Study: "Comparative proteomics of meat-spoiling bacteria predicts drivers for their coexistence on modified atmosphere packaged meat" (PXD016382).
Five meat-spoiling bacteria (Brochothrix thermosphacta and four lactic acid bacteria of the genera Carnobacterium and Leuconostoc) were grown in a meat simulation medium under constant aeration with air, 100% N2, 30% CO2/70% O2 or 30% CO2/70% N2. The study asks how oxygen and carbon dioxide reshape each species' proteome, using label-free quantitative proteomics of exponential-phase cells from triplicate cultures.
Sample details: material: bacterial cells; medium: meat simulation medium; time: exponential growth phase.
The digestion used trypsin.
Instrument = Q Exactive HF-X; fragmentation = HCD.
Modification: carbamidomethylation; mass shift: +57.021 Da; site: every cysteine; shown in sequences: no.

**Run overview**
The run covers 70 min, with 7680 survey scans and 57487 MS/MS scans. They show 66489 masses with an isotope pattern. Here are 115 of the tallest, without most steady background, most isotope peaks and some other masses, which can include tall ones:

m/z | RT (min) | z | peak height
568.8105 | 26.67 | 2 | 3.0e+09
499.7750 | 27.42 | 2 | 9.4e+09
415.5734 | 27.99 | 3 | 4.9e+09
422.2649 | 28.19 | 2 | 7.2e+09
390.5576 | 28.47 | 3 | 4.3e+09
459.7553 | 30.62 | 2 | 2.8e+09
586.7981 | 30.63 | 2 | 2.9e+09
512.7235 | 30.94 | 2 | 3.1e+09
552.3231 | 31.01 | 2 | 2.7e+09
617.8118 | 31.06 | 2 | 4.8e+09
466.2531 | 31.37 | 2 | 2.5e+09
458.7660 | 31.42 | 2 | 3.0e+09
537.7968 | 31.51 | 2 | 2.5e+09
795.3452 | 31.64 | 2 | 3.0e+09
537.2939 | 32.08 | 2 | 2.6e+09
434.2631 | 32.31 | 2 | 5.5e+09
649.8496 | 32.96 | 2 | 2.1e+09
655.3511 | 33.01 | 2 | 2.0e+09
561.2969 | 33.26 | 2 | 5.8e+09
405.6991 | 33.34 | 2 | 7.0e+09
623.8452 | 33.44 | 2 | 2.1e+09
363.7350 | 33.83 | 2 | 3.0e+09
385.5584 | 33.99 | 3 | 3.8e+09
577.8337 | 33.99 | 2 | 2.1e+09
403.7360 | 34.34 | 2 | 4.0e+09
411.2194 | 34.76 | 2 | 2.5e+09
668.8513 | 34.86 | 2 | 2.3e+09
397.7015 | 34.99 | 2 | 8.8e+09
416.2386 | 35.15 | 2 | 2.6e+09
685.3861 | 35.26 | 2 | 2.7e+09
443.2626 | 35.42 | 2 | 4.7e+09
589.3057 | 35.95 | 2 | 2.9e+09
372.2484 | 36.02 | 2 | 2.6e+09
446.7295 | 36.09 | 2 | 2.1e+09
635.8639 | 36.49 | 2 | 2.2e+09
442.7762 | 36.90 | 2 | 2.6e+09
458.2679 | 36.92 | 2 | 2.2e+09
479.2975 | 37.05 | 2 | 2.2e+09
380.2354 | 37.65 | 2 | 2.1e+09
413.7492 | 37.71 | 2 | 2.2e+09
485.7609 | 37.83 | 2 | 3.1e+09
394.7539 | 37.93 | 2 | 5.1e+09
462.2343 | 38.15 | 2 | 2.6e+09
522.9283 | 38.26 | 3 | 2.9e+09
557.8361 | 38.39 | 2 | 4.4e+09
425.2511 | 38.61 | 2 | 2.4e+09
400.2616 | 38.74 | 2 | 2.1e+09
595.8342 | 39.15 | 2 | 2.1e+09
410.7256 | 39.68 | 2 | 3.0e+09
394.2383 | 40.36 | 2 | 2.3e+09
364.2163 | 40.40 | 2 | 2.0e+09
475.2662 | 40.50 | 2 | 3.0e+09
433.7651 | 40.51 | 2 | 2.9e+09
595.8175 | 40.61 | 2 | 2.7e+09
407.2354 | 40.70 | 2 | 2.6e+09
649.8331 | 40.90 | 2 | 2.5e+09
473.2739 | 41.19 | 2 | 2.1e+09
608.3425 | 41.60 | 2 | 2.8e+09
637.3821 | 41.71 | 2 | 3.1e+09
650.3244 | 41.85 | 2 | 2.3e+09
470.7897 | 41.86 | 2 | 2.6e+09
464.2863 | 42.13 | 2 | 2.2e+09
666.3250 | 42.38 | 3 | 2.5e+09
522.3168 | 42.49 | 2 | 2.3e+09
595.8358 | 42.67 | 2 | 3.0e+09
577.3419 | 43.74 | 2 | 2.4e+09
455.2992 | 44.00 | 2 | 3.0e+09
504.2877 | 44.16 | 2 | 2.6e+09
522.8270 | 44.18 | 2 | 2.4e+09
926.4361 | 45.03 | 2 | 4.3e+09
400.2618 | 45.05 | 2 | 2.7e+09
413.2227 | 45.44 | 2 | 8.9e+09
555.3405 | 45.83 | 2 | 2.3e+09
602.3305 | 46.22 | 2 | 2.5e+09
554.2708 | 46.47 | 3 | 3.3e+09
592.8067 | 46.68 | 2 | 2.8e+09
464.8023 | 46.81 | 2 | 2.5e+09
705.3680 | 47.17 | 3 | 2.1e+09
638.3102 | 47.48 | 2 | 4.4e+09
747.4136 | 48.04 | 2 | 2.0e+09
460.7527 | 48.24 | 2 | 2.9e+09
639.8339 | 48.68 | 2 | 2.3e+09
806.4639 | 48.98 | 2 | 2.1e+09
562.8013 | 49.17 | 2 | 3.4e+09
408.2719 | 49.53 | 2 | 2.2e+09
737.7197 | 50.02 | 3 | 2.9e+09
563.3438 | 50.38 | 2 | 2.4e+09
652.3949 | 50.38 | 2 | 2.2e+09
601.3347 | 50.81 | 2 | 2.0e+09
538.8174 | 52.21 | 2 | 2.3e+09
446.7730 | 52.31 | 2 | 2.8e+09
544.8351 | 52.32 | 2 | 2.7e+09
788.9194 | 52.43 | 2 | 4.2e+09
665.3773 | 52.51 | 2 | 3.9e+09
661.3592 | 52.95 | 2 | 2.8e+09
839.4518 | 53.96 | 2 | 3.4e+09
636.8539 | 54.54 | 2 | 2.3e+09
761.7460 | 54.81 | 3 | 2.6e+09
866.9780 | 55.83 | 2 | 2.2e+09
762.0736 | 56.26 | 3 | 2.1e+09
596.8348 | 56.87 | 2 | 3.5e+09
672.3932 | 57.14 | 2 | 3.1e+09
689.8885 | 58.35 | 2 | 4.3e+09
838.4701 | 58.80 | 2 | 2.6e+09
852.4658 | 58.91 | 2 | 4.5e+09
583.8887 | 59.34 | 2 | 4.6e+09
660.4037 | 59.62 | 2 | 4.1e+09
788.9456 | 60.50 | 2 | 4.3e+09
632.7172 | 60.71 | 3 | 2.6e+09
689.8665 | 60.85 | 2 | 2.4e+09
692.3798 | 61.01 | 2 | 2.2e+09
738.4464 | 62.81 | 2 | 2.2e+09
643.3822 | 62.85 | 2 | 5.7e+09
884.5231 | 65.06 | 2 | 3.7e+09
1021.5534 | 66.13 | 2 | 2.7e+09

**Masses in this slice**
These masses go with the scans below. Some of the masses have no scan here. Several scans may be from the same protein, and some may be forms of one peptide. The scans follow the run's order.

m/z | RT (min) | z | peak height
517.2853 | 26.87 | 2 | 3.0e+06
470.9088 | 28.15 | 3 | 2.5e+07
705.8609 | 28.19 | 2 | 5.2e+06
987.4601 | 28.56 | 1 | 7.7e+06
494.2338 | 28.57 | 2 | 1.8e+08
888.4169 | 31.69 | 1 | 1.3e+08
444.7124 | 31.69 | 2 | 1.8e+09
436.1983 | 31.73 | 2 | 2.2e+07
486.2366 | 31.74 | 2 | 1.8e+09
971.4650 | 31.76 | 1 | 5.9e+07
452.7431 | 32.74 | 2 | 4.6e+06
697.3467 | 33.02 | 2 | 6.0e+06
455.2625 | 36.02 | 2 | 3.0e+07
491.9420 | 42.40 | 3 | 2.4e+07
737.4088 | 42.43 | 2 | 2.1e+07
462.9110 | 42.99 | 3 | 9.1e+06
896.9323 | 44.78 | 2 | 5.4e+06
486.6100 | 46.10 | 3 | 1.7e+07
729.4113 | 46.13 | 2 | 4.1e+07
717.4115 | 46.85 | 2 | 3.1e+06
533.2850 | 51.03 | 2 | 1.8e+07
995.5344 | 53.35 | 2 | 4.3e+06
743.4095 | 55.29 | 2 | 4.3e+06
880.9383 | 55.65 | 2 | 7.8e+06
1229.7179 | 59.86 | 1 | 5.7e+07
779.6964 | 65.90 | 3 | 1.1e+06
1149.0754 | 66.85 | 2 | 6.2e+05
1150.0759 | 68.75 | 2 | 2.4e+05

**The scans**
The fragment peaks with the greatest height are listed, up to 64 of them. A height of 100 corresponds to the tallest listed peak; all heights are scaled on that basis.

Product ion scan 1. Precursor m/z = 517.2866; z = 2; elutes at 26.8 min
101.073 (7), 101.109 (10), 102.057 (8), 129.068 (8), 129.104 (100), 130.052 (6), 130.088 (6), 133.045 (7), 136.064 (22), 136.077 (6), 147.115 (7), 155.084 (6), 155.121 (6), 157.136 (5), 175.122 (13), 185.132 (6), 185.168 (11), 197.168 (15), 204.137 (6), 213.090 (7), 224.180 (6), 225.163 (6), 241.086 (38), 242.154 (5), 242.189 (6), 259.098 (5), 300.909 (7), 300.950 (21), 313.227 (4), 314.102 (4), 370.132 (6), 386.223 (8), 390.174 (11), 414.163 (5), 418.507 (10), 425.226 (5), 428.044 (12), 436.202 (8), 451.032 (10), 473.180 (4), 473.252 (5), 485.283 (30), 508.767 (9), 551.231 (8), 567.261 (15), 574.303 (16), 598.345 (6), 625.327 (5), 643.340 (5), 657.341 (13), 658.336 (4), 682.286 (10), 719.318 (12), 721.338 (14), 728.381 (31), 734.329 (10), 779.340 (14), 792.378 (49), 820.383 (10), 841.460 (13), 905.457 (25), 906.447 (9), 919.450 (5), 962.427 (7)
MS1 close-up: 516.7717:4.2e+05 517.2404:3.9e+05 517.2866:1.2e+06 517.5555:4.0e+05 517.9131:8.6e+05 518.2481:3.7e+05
Fragment matches: y7 = 792.378 | b7-NH3 = 728.381 | p-CH4SO^2 = 485.283 | y8 = 905.457 | y6 = 721.338 | y6-CH4SO = 657.341 | y8-CH4SO = 841.460 | y1 = 175.122 | a1 = 101.109 | p-NH3^2 = 508.767 | y4 = 551.231 | y3 = 436.202 | b2-NH3 = 225.163 | b2-H2O = 224.180 | b2 = 242.189 | int LAG = 242.154 | b3 = 313.227
Putative IDs:
- KLAGIDM(+15.99)NR (99%)
From: Large ribosomal subunit protein bL20 (rplT, A0A1D2LY64)

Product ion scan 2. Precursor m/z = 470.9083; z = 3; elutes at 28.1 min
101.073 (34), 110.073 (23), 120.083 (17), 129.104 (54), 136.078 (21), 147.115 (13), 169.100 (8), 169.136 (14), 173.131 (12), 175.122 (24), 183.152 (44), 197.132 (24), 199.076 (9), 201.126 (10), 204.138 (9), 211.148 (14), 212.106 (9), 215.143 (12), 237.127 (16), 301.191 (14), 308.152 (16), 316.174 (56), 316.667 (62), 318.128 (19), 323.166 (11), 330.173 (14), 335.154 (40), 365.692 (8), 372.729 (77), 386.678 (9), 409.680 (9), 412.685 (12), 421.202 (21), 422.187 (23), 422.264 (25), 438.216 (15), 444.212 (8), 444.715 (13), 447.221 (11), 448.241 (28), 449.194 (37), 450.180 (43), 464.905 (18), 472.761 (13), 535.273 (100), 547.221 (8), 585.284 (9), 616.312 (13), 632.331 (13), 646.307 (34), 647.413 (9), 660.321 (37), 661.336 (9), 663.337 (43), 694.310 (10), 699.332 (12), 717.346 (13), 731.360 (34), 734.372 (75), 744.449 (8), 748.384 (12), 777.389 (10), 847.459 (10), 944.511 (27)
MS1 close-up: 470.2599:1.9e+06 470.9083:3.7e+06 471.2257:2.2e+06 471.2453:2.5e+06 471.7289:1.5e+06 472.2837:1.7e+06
Fragment matches: y4 = 535.273 | y6 = 734.372 | int PI-CO = 183.152 | y5 = 663.337 | b4-NH3 = 450.180 | y2 = 335.154 | b4-H2O = 449.194 | b6-NH3 = 660.321 | b7-NH3 = 731.360 | y5-NH3 = 646.307 | a1 = 101.073 | y3 = 448.241 | y8 = 944.511 | y1 = 175.122 | Imm-H = 110.073 | y2-NH3 = 318.128 | p-H2O^3 = 464.905 | int PI = 211.148 | b6-H2O^2 = 330.173 | y8^2 = 472.761 | y6-NH3 = 717.346 | b7 = 748.384 | int SI-CO = 173.131 | y5-H2O^2 = 323.166 | y7 = 847.459 | int SI = 201.126 | b2-NH3 = 199.076 | b7-H2O^2 = 365.692
Putative IDs:
- QSNHPIAQSICR (99%)
From: Probable cadmium-transporting ATPase (cadA, A0A1D2K928)

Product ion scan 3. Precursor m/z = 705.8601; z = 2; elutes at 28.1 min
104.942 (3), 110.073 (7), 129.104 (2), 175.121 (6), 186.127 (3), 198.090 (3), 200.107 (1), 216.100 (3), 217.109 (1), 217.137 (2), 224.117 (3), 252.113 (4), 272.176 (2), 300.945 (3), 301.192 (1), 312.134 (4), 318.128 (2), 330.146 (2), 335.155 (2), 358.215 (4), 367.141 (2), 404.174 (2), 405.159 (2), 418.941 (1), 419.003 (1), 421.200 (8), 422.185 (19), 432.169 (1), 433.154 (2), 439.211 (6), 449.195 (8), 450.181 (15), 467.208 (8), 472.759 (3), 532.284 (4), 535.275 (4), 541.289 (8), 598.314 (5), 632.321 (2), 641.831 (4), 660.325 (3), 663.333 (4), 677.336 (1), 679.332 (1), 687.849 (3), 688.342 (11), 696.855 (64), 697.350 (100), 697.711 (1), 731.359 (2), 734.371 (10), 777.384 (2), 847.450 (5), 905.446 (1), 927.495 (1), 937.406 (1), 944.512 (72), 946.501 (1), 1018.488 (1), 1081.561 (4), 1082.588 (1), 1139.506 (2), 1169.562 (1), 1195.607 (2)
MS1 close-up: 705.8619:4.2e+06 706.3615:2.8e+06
Same neutral mass as scan 2, at another charge and at about the same time. Shared peaks include that scan's y1, y2, y4, y5, y6, y7, y8 and y8^2.
Fragment matches: p-NH3^2 = 697.350 | y8 = 944.512 | p-H2O^2 = 696.855 | b4-NH3 = 450.181 | y6 = 734.371 | b4-H2O = 449.195 | y9^2 = 541.289 | b4 = 467.208 | Imm-H = 110.073 | a4 = 439.211 | y1 = 175.121 | y10^2 = 598.314 | y7 = 847.450 | y9-H2O^2 = 532.284 | b3-H2O = 312.134 | y4 = 535.275 | y9 = 1081.561 | y5 = 663.333 | int NH = 252.113 | y11^2 = 641.831 | b2 = 216.100 | b6-NH3 = 660.325 | b2-H2O = 198.090 | y8^2 = 472.759 | int NH-CO = 224.117 | b3 = 330.146 | y2-NH3 = 318.128 | y2 = 335.155 | b7-NH3 = 731.359 | y10 = 1195.607 | y8-NH3 = 927.495 | b6 = 677.336 | int AQ = 200.107
Putative IDs:
- QSNHPIAQSICR (90%)
- QSNHPIAQISCR (10%)
From: Probable cadmium-transporting ATPase (cadA, A0A1D2K928)

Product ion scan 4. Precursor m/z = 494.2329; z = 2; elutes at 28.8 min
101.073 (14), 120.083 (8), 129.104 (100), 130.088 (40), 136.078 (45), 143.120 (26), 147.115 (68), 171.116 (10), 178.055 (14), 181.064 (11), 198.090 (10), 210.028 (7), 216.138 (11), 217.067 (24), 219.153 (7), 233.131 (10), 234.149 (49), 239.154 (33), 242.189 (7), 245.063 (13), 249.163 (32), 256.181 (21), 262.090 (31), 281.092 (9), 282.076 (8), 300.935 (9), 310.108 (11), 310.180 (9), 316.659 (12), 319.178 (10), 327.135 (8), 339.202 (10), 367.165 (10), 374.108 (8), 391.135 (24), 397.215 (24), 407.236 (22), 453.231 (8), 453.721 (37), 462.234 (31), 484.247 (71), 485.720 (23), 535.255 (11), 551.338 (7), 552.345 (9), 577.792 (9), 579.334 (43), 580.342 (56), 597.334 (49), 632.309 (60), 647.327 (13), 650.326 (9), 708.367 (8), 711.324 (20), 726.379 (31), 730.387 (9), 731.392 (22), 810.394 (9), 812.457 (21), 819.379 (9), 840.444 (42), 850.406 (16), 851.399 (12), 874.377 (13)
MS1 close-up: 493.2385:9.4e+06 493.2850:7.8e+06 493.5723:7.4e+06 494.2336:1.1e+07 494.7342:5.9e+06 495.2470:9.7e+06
Fragment matches: y1-H2O = 129.104 | y4 = 484.247 | y1 = 147.115 | y2 = 234.149 | y5 = 597.334 | Imm-Y = 136.078 | y1-NH3 = 130.088 | y6 = 726.379 | b2 = 262.090 | p-CH4SO^2 = 462.234 | b3 = 391.135 | y3 = 397.215 | p-NH3^2 = 485.720 | b2-NH3 = 245.063 | y2-H2O = 216.138 | b2-CH4SO = 198.090 | b3-NH3 = 374.108 | y6-H2O = 708.367 | b3-CH4SO = 327.135
Putative IDs:
- M(+15.99)NELSYSK (99%)
From: Large ribosomal subunit protein bL20 (rplT, A0A1D2LY64)

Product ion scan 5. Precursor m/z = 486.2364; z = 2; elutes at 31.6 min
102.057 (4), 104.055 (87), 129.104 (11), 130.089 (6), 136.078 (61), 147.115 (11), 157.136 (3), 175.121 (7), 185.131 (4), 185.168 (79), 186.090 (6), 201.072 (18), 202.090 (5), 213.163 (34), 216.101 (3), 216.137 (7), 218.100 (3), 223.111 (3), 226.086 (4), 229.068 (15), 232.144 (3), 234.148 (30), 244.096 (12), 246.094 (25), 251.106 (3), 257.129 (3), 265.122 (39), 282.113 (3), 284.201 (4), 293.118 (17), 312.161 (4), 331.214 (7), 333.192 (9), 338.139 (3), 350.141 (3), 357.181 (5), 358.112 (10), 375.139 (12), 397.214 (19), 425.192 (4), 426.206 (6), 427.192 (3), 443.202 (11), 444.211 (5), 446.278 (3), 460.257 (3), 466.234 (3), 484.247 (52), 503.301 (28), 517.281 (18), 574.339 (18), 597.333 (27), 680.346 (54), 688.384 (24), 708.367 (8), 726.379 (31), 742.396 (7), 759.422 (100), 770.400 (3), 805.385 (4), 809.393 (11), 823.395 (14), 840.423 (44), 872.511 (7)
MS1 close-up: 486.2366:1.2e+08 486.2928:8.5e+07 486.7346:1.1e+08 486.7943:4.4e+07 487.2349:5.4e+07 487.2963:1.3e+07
Compared with scan 4, this peptide measures about 15.99 Da lighter. The peaks in common include scan 4's y1, y2, y3, y4, y5 and y6. Moved by the same mass: that scan's b2 to 246.094, b3 to 375.139.
Fragment matches: Imm-M = 104.055 | Imm-Y = 136.078 | y4 = 484.247 | y7 = 840.423 | y6 = 726.379 | y2 = 234.148 | y5 = 597.333 | b2 = 246.094 | y3 = 397.214 | b2-NH3 = 229.068 | y7-NH3 = 823.395 | int NE = 244.096 | b3 = 375.139 | y1-H2O = 129.104 | y1 = 147.115 | b3-NH3 = 358.112 | y6-H2O = 708.367 | y2-H2O = 216.137 | y1-NH3 = 130.089 | int NEL = 357.181 | Imm-E = 102.057 | int NE-H2O = 226.086 | int SY = 251.106 | a2 = 218.100 | int SY-CO = 223.111 | int SYS = 338.139 | int NE-CO = 216.101 | y4-H2O = 466.234
Putative IDs:
- MNELSYSK (99%)
From: Large ribosomal subunit protein bL20 (rplT, A0A1D2LY64)
Apparently also in the isolation window: YEYGEVGR [z=2] - y1 = 175.121 | y2 = 232.144 | b2 = 293.118 | y3 = 331.214 | y4 = 460.257 | y5 = 517.281 | y6 = 680.346 | y7 = 809.393

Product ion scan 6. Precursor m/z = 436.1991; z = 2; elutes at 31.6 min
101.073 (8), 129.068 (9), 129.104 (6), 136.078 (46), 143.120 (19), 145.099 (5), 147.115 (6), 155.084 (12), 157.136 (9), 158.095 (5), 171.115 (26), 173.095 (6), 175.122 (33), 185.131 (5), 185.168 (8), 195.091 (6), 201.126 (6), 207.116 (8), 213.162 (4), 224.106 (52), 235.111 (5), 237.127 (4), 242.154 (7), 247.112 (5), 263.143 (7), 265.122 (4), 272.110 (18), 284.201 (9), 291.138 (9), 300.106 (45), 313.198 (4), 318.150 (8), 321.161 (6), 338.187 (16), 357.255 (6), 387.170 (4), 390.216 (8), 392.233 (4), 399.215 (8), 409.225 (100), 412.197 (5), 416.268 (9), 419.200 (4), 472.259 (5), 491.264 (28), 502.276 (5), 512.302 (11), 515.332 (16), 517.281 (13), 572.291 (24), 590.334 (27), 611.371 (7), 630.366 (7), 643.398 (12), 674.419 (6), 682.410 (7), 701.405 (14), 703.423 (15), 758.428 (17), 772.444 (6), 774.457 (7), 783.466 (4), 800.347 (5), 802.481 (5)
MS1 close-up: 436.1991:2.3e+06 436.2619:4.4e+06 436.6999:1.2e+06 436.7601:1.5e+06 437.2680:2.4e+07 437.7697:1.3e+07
Fragment matches: y3 = 409.225 | Imm-Y = 136.078 | b3 = 300.106 | y1 = 175.122 | y4 = 572.291 | a3 = 272.110 | y2 = 338.187 | y2-NH3 = 321.161 | y1-NH3 = 158.095 | y6 = 800.347
Putative IDs:
- AN(-17.03)MYAYR (70%)
- anything else (30%)
From: Large ribosomal subunit protein bL20 (rplT, A0A1D2LY64), if the peptide is right

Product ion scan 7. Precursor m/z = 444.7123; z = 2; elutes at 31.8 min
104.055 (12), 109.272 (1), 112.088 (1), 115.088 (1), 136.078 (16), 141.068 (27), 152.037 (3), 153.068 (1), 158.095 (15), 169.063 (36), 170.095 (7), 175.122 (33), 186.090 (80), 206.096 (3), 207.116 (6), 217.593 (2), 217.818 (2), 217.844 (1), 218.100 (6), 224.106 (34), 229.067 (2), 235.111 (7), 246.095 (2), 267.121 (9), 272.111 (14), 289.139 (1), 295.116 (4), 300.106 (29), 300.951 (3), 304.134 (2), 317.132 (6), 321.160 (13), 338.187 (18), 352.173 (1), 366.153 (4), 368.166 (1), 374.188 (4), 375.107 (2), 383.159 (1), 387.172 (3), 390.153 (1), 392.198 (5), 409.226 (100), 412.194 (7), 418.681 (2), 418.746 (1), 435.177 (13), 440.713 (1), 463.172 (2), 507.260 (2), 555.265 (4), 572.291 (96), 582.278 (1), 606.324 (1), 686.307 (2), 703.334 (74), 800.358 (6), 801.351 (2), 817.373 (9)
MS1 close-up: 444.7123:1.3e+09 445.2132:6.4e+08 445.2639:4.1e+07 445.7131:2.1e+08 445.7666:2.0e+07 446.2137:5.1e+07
Fragment matches: y3 = 409.226 | y4 = 572.291 | b2 = 186.090 | y5 = 703.334 | b2-NH3 = 169.063 | y1 = 175.122 | b3-NH3 = 300.106 | y2 = 338.187 | Imm-Y = 136.078 | a2 = 158.095 | y2-NH3 = 321.160 | Imm-M = 104.055 | int MY-CO = 267.121 | y6 = 817.373 | int YA = 235.111 | int NM-CO = 218.100 | y6-NH3 = 800.358 | int YA-CO = 207.116 | b3 = 317.132 | y3-NH3 = 392.198 | int MY = 295.116 | y4-NH3 = 555.265 | int MYA = 366.153 | int NM = 246.095 | b4-NH3 = 463.172 | y5-NH3 = 686.307 | y5^2 = 352.173 | a3 = 289.139 | Imm-R-NH3 = 112.088
Putative IDs:
- ANMYAYR (99%)
From: Large ribosomal subunit protein bL20 (rplT, A0A1D2LY64)

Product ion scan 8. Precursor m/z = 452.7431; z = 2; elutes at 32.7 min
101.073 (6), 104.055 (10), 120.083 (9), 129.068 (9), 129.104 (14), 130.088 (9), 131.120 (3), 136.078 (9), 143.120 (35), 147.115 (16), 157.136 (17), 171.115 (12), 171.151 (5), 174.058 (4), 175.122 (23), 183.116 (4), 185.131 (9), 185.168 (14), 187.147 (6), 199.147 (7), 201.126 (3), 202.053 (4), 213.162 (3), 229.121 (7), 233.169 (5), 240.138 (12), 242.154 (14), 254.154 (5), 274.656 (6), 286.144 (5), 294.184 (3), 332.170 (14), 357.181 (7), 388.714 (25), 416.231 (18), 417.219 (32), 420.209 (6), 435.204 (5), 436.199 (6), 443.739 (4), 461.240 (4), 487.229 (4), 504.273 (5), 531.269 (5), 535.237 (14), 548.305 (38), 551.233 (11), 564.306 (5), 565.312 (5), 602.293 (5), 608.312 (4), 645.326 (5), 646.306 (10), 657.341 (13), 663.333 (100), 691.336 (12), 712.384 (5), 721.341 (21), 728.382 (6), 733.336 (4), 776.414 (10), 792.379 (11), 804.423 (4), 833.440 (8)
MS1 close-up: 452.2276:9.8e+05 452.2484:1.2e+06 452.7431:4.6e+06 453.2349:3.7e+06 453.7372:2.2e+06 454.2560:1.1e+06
Fragment matches: y5 = 663.333 | y4 = 548.305 | int GI-CO = 143.120 | y7^2 = 417.219 | y6^2 = 388.714 | y1 = 147.115 | y5^2 = 332.170 | b3 = 242.154 | y1-H2O = 129.104 | int GI = 171.115 | y5-NH3 = 646.306 | Imm-M = 104.055 | y6 = 776.414 | b2 = 129.068 | y1-NH3 = 130.088 | y7 = 833.440 | b4 = 357.181 | int ID = 229.121 | a2 = 101.073 | y4^2 = 274.656 | int GID = 286.144 | y5-H2O = 645.326 | p-H2O^2 = 443.739 | int ID-CO = 201.126
Putative IDs:
- AGIDMNRK (98%)
From: Large ribosomal subunit protein bL20 (rplT, A0A1D2LY64)

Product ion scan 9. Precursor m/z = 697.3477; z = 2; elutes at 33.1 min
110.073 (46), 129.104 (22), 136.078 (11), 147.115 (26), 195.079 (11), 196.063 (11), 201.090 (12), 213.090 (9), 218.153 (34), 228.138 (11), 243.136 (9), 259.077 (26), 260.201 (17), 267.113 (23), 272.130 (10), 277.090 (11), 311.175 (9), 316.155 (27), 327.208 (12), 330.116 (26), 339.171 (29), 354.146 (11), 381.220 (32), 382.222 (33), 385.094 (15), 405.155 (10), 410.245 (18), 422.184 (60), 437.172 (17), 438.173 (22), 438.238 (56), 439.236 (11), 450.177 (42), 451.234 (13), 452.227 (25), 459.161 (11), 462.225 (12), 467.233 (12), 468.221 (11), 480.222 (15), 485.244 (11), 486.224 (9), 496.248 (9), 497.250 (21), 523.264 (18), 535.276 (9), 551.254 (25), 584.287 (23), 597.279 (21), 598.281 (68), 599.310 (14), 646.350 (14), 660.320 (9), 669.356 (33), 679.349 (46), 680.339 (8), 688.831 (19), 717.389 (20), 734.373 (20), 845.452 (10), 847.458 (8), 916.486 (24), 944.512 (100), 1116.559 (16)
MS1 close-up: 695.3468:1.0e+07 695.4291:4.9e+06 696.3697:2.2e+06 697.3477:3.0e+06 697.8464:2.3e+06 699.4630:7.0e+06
Relative to scan 2, this peptide measures about 17.02 Da lighter. The peaks in common include that scan's y4, y6, y7 and y8.
Fragment matches: y8 = 944.512 | a4 = 422.184 | Imm-H = 110.073 | b4 = 450.177 | y6 = 734.373 | p-NH3^2 = 688.831 | b6 = 660.320 | y4 = 535.276 | y7 = 847.458
Putative IDs:
- (-17.03)-QSNHPIAQSICR (90%)
From: Probable cadmium-transporting ATPase (cadA, A0A1D2K928)
Apparently also in the isolation window: EM(+15.99)AEAQAALDAEK [z=2] - y1 = 147.115 | b2 = 277.090 | y4 = 462.225 | y6 = 646.350 | y7 = 717.389 | y8 = 845.452 | y9 = 916.486

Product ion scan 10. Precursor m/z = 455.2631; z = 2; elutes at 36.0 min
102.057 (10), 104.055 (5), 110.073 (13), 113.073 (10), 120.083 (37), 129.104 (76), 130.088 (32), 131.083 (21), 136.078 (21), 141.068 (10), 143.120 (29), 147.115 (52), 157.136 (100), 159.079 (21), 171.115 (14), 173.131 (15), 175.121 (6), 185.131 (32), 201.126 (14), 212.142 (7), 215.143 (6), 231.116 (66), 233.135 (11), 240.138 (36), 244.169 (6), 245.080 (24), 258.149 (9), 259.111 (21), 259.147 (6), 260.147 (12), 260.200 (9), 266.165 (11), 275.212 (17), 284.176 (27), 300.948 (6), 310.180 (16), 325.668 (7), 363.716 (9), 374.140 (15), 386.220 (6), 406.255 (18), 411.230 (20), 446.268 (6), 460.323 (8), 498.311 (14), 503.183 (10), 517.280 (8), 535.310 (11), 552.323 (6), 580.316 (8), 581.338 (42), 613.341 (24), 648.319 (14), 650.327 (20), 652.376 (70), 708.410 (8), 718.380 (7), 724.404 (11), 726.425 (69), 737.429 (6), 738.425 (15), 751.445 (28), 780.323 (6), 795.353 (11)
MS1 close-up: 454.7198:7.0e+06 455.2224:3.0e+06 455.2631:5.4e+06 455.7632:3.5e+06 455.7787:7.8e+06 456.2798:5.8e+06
Fragment matches: y1-H2O = 129.104 | y6 = 652.376 | y1 = 147.115 | y5 = 581.338 | b3-H2O = 240.138 | y1-NH3 = 130.088 | y7 = 751.445 | b2 = 159.079 | a2 = 131.083 | Imm-Y = 136.078 | y3 = 411.230 | y2 = 310.180 | b2-H2O = 141.068 | b3 = 258.149
Putative IDs:
- GTVAGITYK (99%)
From: Probable cadmium-transporting ATPase (cadA, A0A1D2K928)

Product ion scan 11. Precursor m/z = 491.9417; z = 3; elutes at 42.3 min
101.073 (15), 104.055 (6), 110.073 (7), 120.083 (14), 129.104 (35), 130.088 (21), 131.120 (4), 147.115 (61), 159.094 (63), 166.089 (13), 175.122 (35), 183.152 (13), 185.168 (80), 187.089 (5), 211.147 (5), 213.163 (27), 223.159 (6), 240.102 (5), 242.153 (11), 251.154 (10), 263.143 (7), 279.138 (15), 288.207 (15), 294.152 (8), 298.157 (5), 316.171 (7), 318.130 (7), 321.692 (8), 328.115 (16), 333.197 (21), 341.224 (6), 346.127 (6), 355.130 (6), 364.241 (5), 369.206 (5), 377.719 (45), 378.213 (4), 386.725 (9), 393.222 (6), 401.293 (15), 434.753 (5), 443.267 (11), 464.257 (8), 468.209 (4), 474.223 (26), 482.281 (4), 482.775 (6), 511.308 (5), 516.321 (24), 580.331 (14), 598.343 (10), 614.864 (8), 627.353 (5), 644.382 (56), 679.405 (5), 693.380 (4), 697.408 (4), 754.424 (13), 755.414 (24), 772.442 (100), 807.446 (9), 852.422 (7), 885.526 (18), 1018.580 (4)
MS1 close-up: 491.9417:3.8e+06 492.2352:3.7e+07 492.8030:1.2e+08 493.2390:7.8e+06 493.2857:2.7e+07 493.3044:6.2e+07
Fragment matches: y1 = 147.115 | y1-H2O = 129.104 | y1-NH3 = 130.088 | Imm-Q = 101.073 | b5-H2O = 580.331 | Imm-F = 120.083 | b5 = 598.343 | b2 = 251.154 | y4 = 464.257 | y2 = 294.152 | Imm-H = 110.073 | Imm-M = 104.055 | a2 = 223.159 | y3 = 393.222 | b3 = 364.241 | b4 = 511.308 | b6-H2O = 679.405 | b6 = 697.408
Putative IDs:
- HIIFSVANQAVM(+15.99)K (99%)
From: Large ribosomal subunit protein bL20 (rplT, A0A1D2LY64)

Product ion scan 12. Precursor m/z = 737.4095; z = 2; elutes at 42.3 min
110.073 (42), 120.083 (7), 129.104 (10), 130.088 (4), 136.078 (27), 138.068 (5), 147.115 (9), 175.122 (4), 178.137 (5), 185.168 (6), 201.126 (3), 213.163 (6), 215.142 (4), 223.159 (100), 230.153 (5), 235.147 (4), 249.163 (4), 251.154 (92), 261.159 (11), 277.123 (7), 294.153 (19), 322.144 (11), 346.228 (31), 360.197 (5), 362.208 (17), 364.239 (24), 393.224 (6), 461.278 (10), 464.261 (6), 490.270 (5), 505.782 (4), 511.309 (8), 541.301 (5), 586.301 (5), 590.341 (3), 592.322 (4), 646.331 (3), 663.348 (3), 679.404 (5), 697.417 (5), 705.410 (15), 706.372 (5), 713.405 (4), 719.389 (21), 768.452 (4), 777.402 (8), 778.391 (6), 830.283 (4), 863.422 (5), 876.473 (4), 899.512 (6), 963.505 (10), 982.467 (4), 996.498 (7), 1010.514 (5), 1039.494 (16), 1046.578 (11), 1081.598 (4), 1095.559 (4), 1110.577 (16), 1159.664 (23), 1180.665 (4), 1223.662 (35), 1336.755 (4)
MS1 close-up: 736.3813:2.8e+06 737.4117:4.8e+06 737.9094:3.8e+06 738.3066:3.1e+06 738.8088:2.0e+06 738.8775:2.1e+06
The same neutral mass as scan 11, at another charge and at about the same time. Shared peaks include scan 11's b2, b3, b4, b6, y1, y2, y3 and y4.
Fragment matches: a2 = 223.159 | b2 = 251.154 | Imm-H = 110.073 | y11 = 1223.662 | b3-H2O = 346.228 | b3 = 364.239 | y11-CH4SO = 1159.664 | y2 = 294.153 | y10 = 1110.577 | p-CH4SO^2 = 705.410 | y10-CH4SO = 1046.578 | y1-H2O = 129.104 | y9 = 963.505 | y1 = 147.115 | y7 = 777.402 | b4 = 511.309 | y2-NH3 = 277.123 | Imm-F = 120.083 | y4 = 464.261 | y9-CH4SO = 899.512 | y3 = 393.224 | b10^2 = 541.301 | b6-H2O = 679.404 | y6 = 706.372 | y2-CH4SO = 230.153 | b6 = 697.417 | b10 = 1081.598 | b11 = 1180.665 | b7 = 768.452 | y1-NH3 = 130.088 | b9^2 = 505.782 | y7-CH4SO = 713.405 | y12 = 1336.755 | y5 = 592.322 | y8 = 876.473
Putative IDs:
- HIIFSVANQAVM(+15.99)K (99%)
From: Large ribosomal subunit protein bL20 (rplT, A0A1D2LY64)
Apparently also in the isolation window: SAYIGGFDSTSNVR [z=2] - y1 = 175.122 | b3 = 322.144 | y6 = 663.348 | y9 = 982.467 | y10 = 1039.494

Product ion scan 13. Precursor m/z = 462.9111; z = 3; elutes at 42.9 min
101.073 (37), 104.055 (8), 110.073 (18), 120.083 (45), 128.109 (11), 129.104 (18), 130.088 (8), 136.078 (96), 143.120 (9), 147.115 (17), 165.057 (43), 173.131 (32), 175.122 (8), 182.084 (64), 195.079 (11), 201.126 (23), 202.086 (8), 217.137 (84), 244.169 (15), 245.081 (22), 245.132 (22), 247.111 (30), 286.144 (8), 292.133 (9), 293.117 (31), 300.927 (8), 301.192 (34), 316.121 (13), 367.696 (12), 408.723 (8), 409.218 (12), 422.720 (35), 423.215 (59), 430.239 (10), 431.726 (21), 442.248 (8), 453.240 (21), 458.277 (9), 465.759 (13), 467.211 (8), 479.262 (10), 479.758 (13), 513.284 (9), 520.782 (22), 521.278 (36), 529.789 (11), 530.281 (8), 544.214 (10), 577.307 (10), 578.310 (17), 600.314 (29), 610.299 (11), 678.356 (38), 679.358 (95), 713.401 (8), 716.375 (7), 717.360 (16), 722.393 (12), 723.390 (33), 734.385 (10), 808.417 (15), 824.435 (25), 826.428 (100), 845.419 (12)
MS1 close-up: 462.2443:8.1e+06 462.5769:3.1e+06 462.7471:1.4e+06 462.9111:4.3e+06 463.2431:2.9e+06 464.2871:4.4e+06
Fragment matches: none made
Putative IDs: unknown

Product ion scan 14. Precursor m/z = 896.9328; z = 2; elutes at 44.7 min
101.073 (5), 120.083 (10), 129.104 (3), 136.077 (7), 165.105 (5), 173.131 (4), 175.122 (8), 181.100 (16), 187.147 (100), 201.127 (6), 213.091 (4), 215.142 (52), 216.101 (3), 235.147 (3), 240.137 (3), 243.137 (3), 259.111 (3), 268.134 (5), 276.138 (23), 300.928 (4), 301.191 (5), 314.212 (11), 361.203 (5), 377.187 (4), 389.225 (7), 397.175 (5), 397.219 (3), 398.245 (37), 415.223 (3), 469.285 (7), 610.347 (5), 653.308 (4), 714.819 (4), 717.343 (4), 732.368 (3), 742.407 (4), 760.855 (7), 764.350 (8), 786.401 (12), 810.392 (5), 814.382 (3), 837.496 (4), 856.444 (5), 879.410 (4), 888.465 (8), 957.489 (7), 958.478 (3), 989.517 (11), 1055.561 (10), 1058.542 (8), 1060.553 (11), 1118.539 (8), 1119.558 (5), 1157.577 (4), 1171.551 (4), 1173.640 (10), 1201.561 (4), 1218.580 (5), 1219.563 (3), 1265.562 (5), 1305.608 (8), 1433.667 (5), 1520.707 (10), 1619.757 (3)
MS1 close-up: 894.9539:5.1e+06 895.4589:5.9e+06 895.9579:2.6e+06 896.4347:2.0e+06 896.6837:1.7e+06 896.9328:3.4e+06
Fragment matches: a2 = 215.142 | y6 = 786.401 | y1 = 175.122 | y10 = 1265.562 | Imm-Q = 101.073 | y2 = 361.203 | b8 = 879.410 | y10-CH4SO = 1201.561 | b4 = 415.223 | b7 = 732.368 | b4-H2O = 397.219 | b2 = 243.137
Putative IDs:
- EITALM(+15.99)GM(+15.99)QPQEAWR (99%)
From: Probable cadmium-transporting ATPase (cadA, A0A1D2K928)

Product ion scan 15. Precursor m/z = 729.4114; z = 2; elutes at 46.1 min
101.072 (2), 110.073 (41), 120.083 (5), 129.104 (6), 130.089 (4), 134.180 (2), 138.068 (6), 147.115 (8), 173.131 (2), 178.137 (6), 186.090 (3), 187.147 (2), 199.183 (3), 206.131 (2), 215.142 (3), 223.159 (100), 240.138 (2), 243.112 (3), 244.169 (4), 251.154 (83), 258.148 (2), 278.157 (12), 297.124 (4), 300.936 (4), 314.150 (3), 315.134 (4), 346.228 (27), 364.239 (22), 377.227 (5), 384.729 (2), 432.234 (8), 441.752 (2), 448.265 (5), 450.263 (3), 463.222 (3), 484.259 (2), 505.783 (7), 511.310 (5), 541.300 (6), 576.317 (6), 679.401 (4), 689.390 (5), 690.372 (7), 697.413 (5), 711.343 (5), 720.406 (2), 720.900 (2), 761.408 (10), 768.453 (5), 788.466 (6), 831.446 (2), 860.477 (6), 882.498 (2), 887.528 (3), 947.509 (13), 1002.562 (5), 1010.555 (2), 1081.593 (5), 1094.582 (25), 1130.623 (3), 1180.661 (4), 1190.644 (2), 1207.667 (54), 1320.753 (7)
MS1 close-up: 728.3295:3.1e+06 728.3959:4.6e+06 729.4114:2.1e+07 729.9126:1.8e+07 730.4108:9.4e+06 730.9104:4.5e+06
Relative to scan 11, this peptide measures about 16.00 Da lighter. The peaks in common include scan 11's b2, b3, b4, b6 and y1. Shifted by that mass: scan 11's y2 to 278.157, y3 to 377.227, y4 to 448.265.
Fragment matches: a2 = 223.159 | b2 = 251.154 | y11 = 1207.667 | Imm-H = 110.073 | b3-H2O = 346.228 | y10 = 1094.582 | b3 = 364.239 | y9 = 947.509 | y2 = 278.157 | y7 = 761.408 | y1 = 147.115 | b9^2 = 505.783 | y6 = 690.372 | y12 = 1320.753 | b10^2 = 541.300 | y1-H2O = 129.104 | y8 = 860.477 | b4 = 511.310 | b7 = 768.453 | y4 = 448.265 | Imm-F = 120.083 | y3 = 377.227 | b10 = 1081.593 | b6 = 697.413 | b11 = 1180.661 | b6-H2O = 679.401 | y1-NH3 = 130.089 | int NQ = 243.112 | int ANQ = 314.150 | int AN = 186.090 | b8 = 882.498 | y11-NH3 = 1190.644 | Imm-Q = 101.072 | b9 = 1010.555 | b8^2 = 441.752 | b7^2 = 384.729 | p-NH3^2 = 720.900 | p-H2O^2 = 720.406
Putative IDs:
- HIIFSVANQAVMK (99%)
From: Large ribosomal subunit protein bL20 (rplT, A0A1D2LY64)
Apparently also in the isolation window: LSGAQDVVLLNSDK [z=2] - b3 = 258.148 | y4 = 463.222 | y6 = 689.390 | y7 = 788.466 | y8 = 887.528 | y9 = 1002.562 | y10 = 1130.623

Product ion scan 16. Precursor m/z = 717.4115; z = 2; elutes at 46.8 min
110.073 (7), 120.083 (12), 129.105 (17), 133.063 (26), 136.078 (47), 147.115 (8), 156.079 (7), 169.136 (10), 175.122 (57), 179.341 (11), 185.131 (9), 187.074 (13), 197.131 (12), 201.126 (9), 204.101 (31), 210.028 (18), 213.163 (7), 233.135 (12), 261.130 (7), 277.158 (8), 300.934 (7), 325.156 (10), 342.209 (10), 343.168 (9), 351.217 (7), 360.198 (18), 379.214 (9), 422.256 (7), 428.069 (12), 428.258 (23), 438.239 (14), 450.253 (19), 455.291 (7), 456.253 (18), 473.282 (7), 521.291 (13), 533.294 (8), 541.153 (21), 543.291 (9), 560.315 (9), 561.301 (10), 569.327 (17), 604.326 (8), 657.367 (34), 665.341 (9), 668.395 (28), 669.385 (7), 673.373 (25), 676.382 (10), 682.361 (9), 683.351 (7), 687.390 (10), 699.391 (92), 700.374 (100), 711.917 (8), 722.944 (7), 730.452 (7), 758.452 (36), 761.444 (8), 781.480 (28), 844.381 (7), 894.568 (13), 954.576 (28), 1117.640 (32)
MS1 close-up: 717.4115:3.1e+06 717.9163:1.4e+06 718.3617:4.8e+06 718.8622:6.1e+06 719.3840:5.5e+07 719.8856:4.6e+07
Fragment matches: Imm-Y = 136.078 | b8 = 758.452 | b11 = 1117.640 | y2 = 204.101 | b10 = 954.576 | y1 = 133.063 | b9^2 = 428.258 | int PVY = 360.198 | y2-NH3 = 187.074 | y6 = 676.382 | a8 = 730.452 | int PVYI = 473.282
Putative IDs:
- KISTTAGVPVYIAN (90%)
From: Probable cadmium-transporting ATPase (cadA, A0A1D2K928)

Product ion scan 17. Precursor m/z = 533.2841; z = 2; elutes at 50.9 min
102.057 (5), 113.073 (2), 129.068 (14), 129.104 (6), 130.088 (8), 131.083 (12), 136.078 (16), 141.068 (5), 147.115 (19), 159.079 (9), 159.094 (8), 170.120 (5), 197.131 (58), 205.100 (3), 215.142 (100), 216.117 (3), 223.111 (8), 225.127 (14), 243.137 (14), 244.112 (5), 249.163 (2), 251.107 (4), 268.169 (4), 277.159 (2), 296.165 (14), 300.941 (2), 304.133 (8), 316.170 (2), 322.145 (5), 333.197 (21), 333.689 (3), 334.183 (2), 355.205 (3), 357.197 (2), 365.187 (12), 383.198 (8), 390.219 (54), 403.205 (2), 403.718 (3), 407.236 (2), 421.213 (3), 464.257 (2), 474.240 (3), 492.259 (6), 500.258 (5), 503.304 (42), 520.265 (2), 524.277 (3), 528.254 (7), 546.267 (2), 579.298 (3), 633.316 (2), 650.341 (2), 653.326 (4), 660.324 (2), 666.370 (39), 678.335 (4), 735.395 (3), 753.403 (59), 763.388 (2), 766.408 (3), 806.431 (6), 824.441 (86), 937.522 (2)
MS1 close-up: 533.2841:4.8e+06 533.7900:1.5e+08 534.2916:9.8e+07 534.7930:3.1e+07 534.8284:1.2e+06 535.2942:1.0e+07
Fragment matches: y1 = 147.115 | a2 = 159.079 | y1-NH3 = 130.088 | y1-H2O = 129.104 | a1 = 102.057 | y5 = 653.326 | y4 = 524.277 | y6 = 766.408
Putative IDs:
- EGLLETFEK (55%)
- ELGLETFEK (35%)
From: Probable cadmium-transporting ATPase (cadA, A0A1D2K928), if the peptide is right

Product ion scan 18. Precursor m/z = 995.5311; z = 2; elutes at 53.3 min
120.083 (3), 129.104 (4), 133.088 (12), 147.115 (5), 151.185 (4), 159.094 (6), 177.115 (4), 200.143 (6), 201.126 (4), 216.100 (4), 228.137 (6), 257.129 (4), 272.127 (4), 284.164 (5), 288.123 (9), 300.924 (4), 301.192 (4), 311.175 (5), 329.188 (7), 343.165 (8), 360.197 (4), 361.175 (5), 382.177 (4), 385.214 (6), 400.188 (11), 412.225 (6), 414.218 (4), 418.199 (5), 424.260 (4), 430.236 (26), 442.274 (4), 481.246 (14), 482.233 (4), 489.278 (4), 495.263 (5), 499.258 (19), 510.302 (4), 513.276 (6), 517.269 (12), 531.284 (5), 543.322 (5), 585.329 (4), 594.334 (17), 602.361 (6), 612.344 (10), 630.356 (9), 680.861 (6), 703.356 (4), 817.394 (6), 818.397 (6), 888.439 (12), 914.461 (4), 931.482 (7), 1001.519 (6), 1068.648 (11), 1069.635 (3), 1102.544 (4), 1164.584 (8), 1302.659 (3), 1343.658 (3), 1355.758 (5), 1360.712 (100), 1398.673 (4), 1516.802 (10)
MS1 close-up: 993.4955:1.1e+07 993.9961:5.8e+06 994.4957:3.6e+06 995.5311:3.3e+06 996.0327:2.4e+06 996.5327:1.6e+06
Fragment matches: y12 = 1360.712 | y4 = 430.236 | y8 = 888.439 | b7-H2O = 612.344 | y14 = 1516.802 | b7 = 630.356 | y10 = 1164.584 | int TAGV = 329.188 | y7 isotope = 818.397 | b6-H2O = 513.276 | y7 = 817.394 | a7 = 602.361 | int AGV = 228.137 | y12^2 = 680.861 | y4-H2O = 412.225 | y9 = 1001.519 | b4-H2O = 385.214 | b6 = 531.284 | y5 = 543.322 | y1 = 147.115 | int STTA = 361.175 | b3-H2O = 284.164 | y6 = 703.356 | y1-H2O = 129.104 | b2 = 201.126 | int PVY = 360.197
Putative IDs:
- ISTTAGVPVYIANCLPADK (99%)
From: Probable cadmium-transporting ATPase (cadA, A0A1D2K928)

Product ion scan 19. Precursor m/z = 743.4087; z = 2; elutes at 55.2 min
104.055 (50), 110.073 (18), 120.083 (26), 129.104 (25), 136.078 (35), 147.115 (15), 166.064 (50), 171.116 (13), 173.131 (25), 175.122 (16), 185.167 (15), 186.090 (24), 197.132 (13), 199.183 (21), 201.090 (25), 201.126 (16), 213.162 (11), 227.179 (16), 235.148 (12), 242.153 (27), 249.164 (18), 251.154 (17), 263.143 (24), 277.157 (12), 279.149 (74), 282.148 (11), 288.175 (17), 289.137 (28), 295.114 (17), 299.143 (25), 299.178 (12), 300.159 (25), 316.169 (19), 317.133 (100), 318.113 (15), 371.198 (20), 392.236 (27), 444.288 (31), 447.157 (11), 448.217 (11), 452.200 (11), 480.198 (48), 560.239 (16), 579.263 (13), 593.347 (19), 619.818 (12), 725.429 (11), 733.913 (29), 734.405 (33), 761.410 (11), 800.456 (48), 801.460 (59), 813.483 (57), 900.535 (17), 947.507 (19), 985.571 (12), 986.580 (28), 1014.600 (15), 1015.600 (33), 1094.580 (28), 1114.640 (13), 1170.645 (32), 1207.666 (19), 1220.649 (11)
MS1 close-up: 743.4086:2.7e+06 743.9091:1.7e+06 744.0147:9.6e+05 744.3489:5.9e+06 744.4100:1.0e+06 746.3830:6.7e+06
Against scan 15, this peptide measures about 27.99 Da heavier. Shared peaks include that scan's y1, y7, y9, y10 and y11. Moved by the same mass: that scan's b2 to 279.149, b3 to 392.236.
Fragment matches: b2 = 279.149 | Imm-M = 104.055 | b1 = 166.064 | p-H2O^2 = 734.405 | y10 = 1094.580 | b3 = 392.236 | Imm-F = 120.083 | y1-H2O = 129.104 | y9 = 947.507 | y11 = 1207.666 | Imm-H = 110.073 | a2 = 251.154 | y1 = 147.115 | int QAV = 299.178 | y7 = 761.410
Putative IDs:
- (+27.99)-HIIFSVANQAVMK (90%)
From: Large ribosomal subunit protein bL20 (rplT, A0A1D2LY64)

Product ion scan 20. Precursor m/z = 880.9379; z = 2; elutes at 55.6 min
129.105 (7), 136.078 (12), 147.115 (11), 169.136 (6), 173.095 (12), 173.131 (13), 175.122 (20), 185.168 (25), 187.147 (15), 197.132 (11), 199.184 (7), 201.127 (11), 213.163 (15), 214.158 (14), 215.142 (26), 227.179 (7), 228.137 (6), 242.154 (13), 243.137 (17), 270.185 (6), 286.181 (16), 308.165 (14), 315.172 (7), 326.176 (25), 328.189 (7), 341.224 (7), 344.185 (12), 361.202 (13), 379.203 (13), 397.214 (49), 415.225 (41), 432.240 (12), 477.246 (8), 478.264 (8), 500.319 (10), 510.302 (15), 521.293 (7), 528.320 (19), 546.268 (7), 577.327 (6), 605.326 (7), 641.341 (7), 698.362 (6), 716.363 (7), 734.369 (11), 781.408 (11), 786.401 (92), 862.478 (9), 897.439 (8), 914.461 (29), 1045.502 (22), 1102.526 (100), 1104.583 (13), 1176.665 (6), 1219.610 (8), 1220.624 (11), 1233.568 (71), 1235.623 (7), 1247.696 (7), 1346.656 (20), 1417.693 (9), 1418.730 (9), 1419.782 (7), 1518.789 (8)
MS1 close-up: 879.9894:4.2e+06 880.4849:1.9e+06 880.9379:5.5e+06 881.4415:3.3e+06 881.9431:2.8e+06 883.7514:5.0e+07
Compared with scan 14, the neutral mass is about 31.99 Da lighter. Recurring here: scan 14's b2, b4, y1, y2 and y6. Shifted by that mass: scan 14's y10 to 1233.568.
Fragment matches: y9 = 1102.526 | y6 = 786.401 | y10 = 1233.568 | b4-H2O = 397.214 | b4 = 415.225 | y7 = 914.461 | a2 = 215.142 | b3-H2O = 326.176 | y8 = 1045.502 | y1 = 175.122 | y11 = 1346.656 | b2 = 243.137 | int ITA = 286.181 | b5-H2O = 510.302 | y2 = 361.202 | y3 = 432.240 | b3 = 344.185 | int TA = 173.095 | y12 = 1417.693 | y7-NH3 = 897.439 | b6-H2O = 641.341 | b7-H2O = 698.362
Putative IDs:
- EITALMGMQPQEAWR (99%)
From: Probable cadmium-transporting ATPase (cadA, A0A1D2K928)

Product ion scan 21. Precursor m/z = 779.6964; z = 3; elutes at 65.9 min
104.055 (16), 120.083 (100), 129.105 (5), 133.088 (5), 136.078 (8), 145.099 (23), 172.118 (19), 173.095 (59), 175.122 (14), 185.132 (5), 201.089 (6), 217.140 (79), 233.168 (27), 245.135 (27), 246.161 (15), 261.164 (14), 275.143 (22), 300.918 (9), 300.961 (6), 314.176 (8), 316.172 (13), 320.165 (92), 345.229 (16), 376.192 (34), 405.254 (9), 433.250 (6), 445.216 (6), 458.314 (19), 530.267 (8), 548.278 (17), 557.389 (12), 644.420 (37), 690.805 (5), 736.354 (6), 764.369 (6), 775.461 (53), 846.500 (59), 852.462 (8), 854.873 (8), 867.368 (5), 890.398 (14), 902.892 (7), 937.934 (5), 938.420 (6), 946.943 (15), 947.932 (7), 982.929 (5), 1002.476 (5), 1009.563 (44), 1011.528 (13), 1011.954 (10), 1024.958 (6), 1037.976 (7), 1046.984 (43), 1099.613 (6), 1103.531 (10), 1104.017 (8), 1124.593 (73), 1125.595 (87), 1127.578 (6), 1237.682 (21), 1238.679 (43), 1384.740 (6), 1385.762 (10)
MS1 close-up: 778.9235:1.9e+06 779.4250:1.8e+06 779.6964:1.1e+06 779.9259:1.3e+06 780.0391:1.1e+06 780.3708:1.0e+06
Fragment matches: none made
Putative IDs: none found

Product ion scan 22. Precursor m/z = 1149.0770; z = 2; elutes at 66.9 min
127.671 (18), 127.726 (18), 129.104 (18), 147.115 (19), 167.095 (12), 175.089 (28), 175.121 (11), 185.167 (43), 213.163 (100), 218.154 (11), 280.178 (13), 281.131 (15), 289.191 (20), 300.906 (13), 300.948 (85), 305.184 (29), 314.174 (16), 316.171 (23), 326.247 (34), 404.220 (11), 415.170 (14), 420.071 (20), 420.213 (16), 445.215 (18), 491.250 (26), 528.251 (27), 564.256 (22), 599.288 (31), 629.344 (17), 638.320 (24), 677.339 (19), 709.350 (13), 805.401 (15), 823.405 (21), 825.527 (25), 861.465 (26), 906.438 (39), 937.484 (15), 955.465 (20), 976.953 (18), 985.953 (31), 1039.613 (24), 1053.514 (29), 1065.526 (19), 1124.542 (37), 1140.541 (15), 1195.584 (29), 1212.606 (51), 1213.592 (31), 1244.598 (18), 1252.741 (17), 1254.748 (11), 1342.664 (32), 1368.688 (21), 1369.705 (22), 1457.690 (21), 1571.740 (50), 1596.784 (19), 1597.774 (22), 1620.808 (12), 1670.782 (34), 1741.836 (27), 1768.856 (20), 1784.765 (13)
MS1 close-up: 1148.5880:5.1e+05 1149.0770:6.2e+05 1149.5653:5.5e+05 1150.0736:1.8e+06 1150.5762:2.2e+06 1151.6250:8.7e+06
Fragment matches: y14 = 1571.740 | y8 = 906.438 | y10 = 1124.542 | y15 = 1670.782 | y12 = 1342.664 | y9 = 1053.514 | y11 = 1195.584 | y16 = 1741.836 | y5 = 564.256 | b8-NH3 = 823.405 | y13 = 1457.690 | y3 = 289.191 | b9 = 955.465 | y6 = 677.339 | y1 = 147.115 | b12 = 1244.598 | y1-H2O = 129.104 | y7 = 805.401 | p-NH3^2 = 1140.541 | b15 = 1620.808 | y2 = 218.154 | y4 = 404.220
Putative IDs:
- M(+15.99)LAE(-18.01)LAVNDFAAFTQLCDAAK (85%)
- anything else (15%)
From: Large ribosomal subunit protein bL20 (rplT, A0A1D2LY64)

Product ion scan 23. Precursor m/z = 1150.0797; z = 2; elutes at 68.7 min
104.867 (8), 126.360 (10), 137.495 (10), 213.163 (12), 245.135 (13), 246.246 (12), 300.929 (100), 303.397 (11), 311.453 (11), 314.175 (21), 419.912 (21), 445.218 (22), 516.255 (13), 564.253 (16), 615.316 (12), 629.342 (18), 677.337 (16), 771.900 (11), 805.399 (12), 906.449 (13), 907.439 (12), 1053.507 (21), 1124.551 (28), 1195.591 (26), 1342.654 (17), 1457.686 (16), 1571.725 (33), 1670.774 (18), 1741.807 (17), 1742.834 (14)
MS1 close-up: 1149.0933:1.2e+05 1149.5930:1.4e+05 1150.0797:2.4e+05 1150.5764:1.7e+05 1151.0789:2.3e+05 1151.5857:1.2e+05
Compared with scan 22, the neutral mass is about 2.01 Da heavier. Recurring here: that scan's y9, y10, y11, y12, y13, y14, y15 and y16.
Fragment matches: y14 = 1571.725 | y10 = 1124.551 | y11 = 1195.591 | b4 = 445.218 | int LAE = 314.175 | y9 = 1053.507 | y15 = 1670.774 | b6 = 629.342 | y16 = 1741.807 | y12 = 1342.654 | y5 = 564.253 | y6 = 677.337 | y13 = 1457.686 | b2 = 245.135 | y8 = 906.449 | y7 = 805.399
Putative IDs:
- MLAELAVNDFAAFTQLCDAAK (99%)
From: Large ribosomal subunit protein bL20 (rplT, A0A1D2LY64)

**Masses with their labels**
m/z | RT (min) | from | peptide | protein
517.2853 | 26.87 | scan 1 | KLAGIDM(+15.99)NR | rplT
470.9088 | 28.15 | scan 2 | QSNHPIAQSICR | cadA
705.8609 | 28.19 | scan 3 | QSNHPIAQSICR | cadA
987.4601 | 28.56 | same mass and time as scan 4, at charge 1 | M(+15.99)NELSYSK | rplT
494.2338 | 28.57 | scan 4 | M(+15.99)NELSYSK | rplT
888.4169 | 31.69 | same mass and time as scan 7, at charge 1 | ANMYAYR | rplT
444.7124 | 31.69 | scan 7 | ANMYAYR | rplT
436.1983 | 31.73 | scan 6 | AN(-17.03)MYAYR (uncertain) | rplT, if the peptide is right
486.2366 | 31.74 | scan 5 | MNELSYSK | rplT
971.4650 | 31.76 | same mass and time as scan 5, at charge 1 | MNELSYSK | rplT
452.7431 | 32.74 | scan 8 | AGIDMNRK | rplT
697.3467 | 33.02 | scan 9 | (-17.03)-QSNHPIAQSICR | cadA
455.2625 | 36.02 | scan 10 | GTVAGITYK | cadA
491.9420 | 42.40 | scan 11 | HIIFSVANQAVM(+15.99)K | rplT
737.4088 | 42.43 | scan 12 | HIIFSVANQAVM(+15.99)K | rplT
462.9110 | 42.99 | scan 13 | unlabelled | -
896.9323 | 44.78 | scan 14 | EITALM(+15.99)GM(+15.99)QPQEAWR | cadA
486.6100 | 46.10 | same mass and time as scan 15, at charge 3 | HIIFSVANQAVMK | rplT
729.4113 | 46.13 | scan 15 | HIIFSVANQAVMK | rplT
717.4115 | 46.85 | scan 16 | KISTTAGVPVYIAN | cadA
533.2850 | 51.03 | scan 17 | EGLLETFEK (uncertain) | cadA, if the peptide is right
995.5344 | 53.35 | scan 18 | ISTTAGVPVYIANCLPADK | cadA
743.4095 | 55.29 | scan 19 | (+27.99)-HIIFSVANQAVMK | rplT
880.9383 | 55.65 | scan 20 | EITALMGMQPQEAWR | cadA
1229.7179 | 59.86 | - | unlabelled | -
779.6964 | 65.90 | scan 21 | unlabelled | -
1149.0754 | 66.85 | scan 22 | M(+15.99)LAE(-18.01)LAVNDFAAFTQLCDAAK | rplT
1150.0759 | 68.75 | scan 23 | MLAELAVNDFAAFTQLCDAAK | rplT

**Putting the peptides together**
- Scans 1, 4, 5, 7, 8, 11, 12, 15, 19, 22 and 23: 6 peptides of Large ribosomal subunit protein bL20 (rplT, A0A1D2LY64). These scans cover residues 29-48, 71-78 and 84-114 of its 119 residues. Scan 6 may belong here too.
- Scans 2, 3, 9, 10, 14, 16, 18 and 20: 5 peptides of Probable cadmium-transporting ATPase (cadA, A0A1D2K928). These scans cover residues 113-127, 359-370, 395-403 and 483-502 of its 626 residues. Scan 17 may belong here too.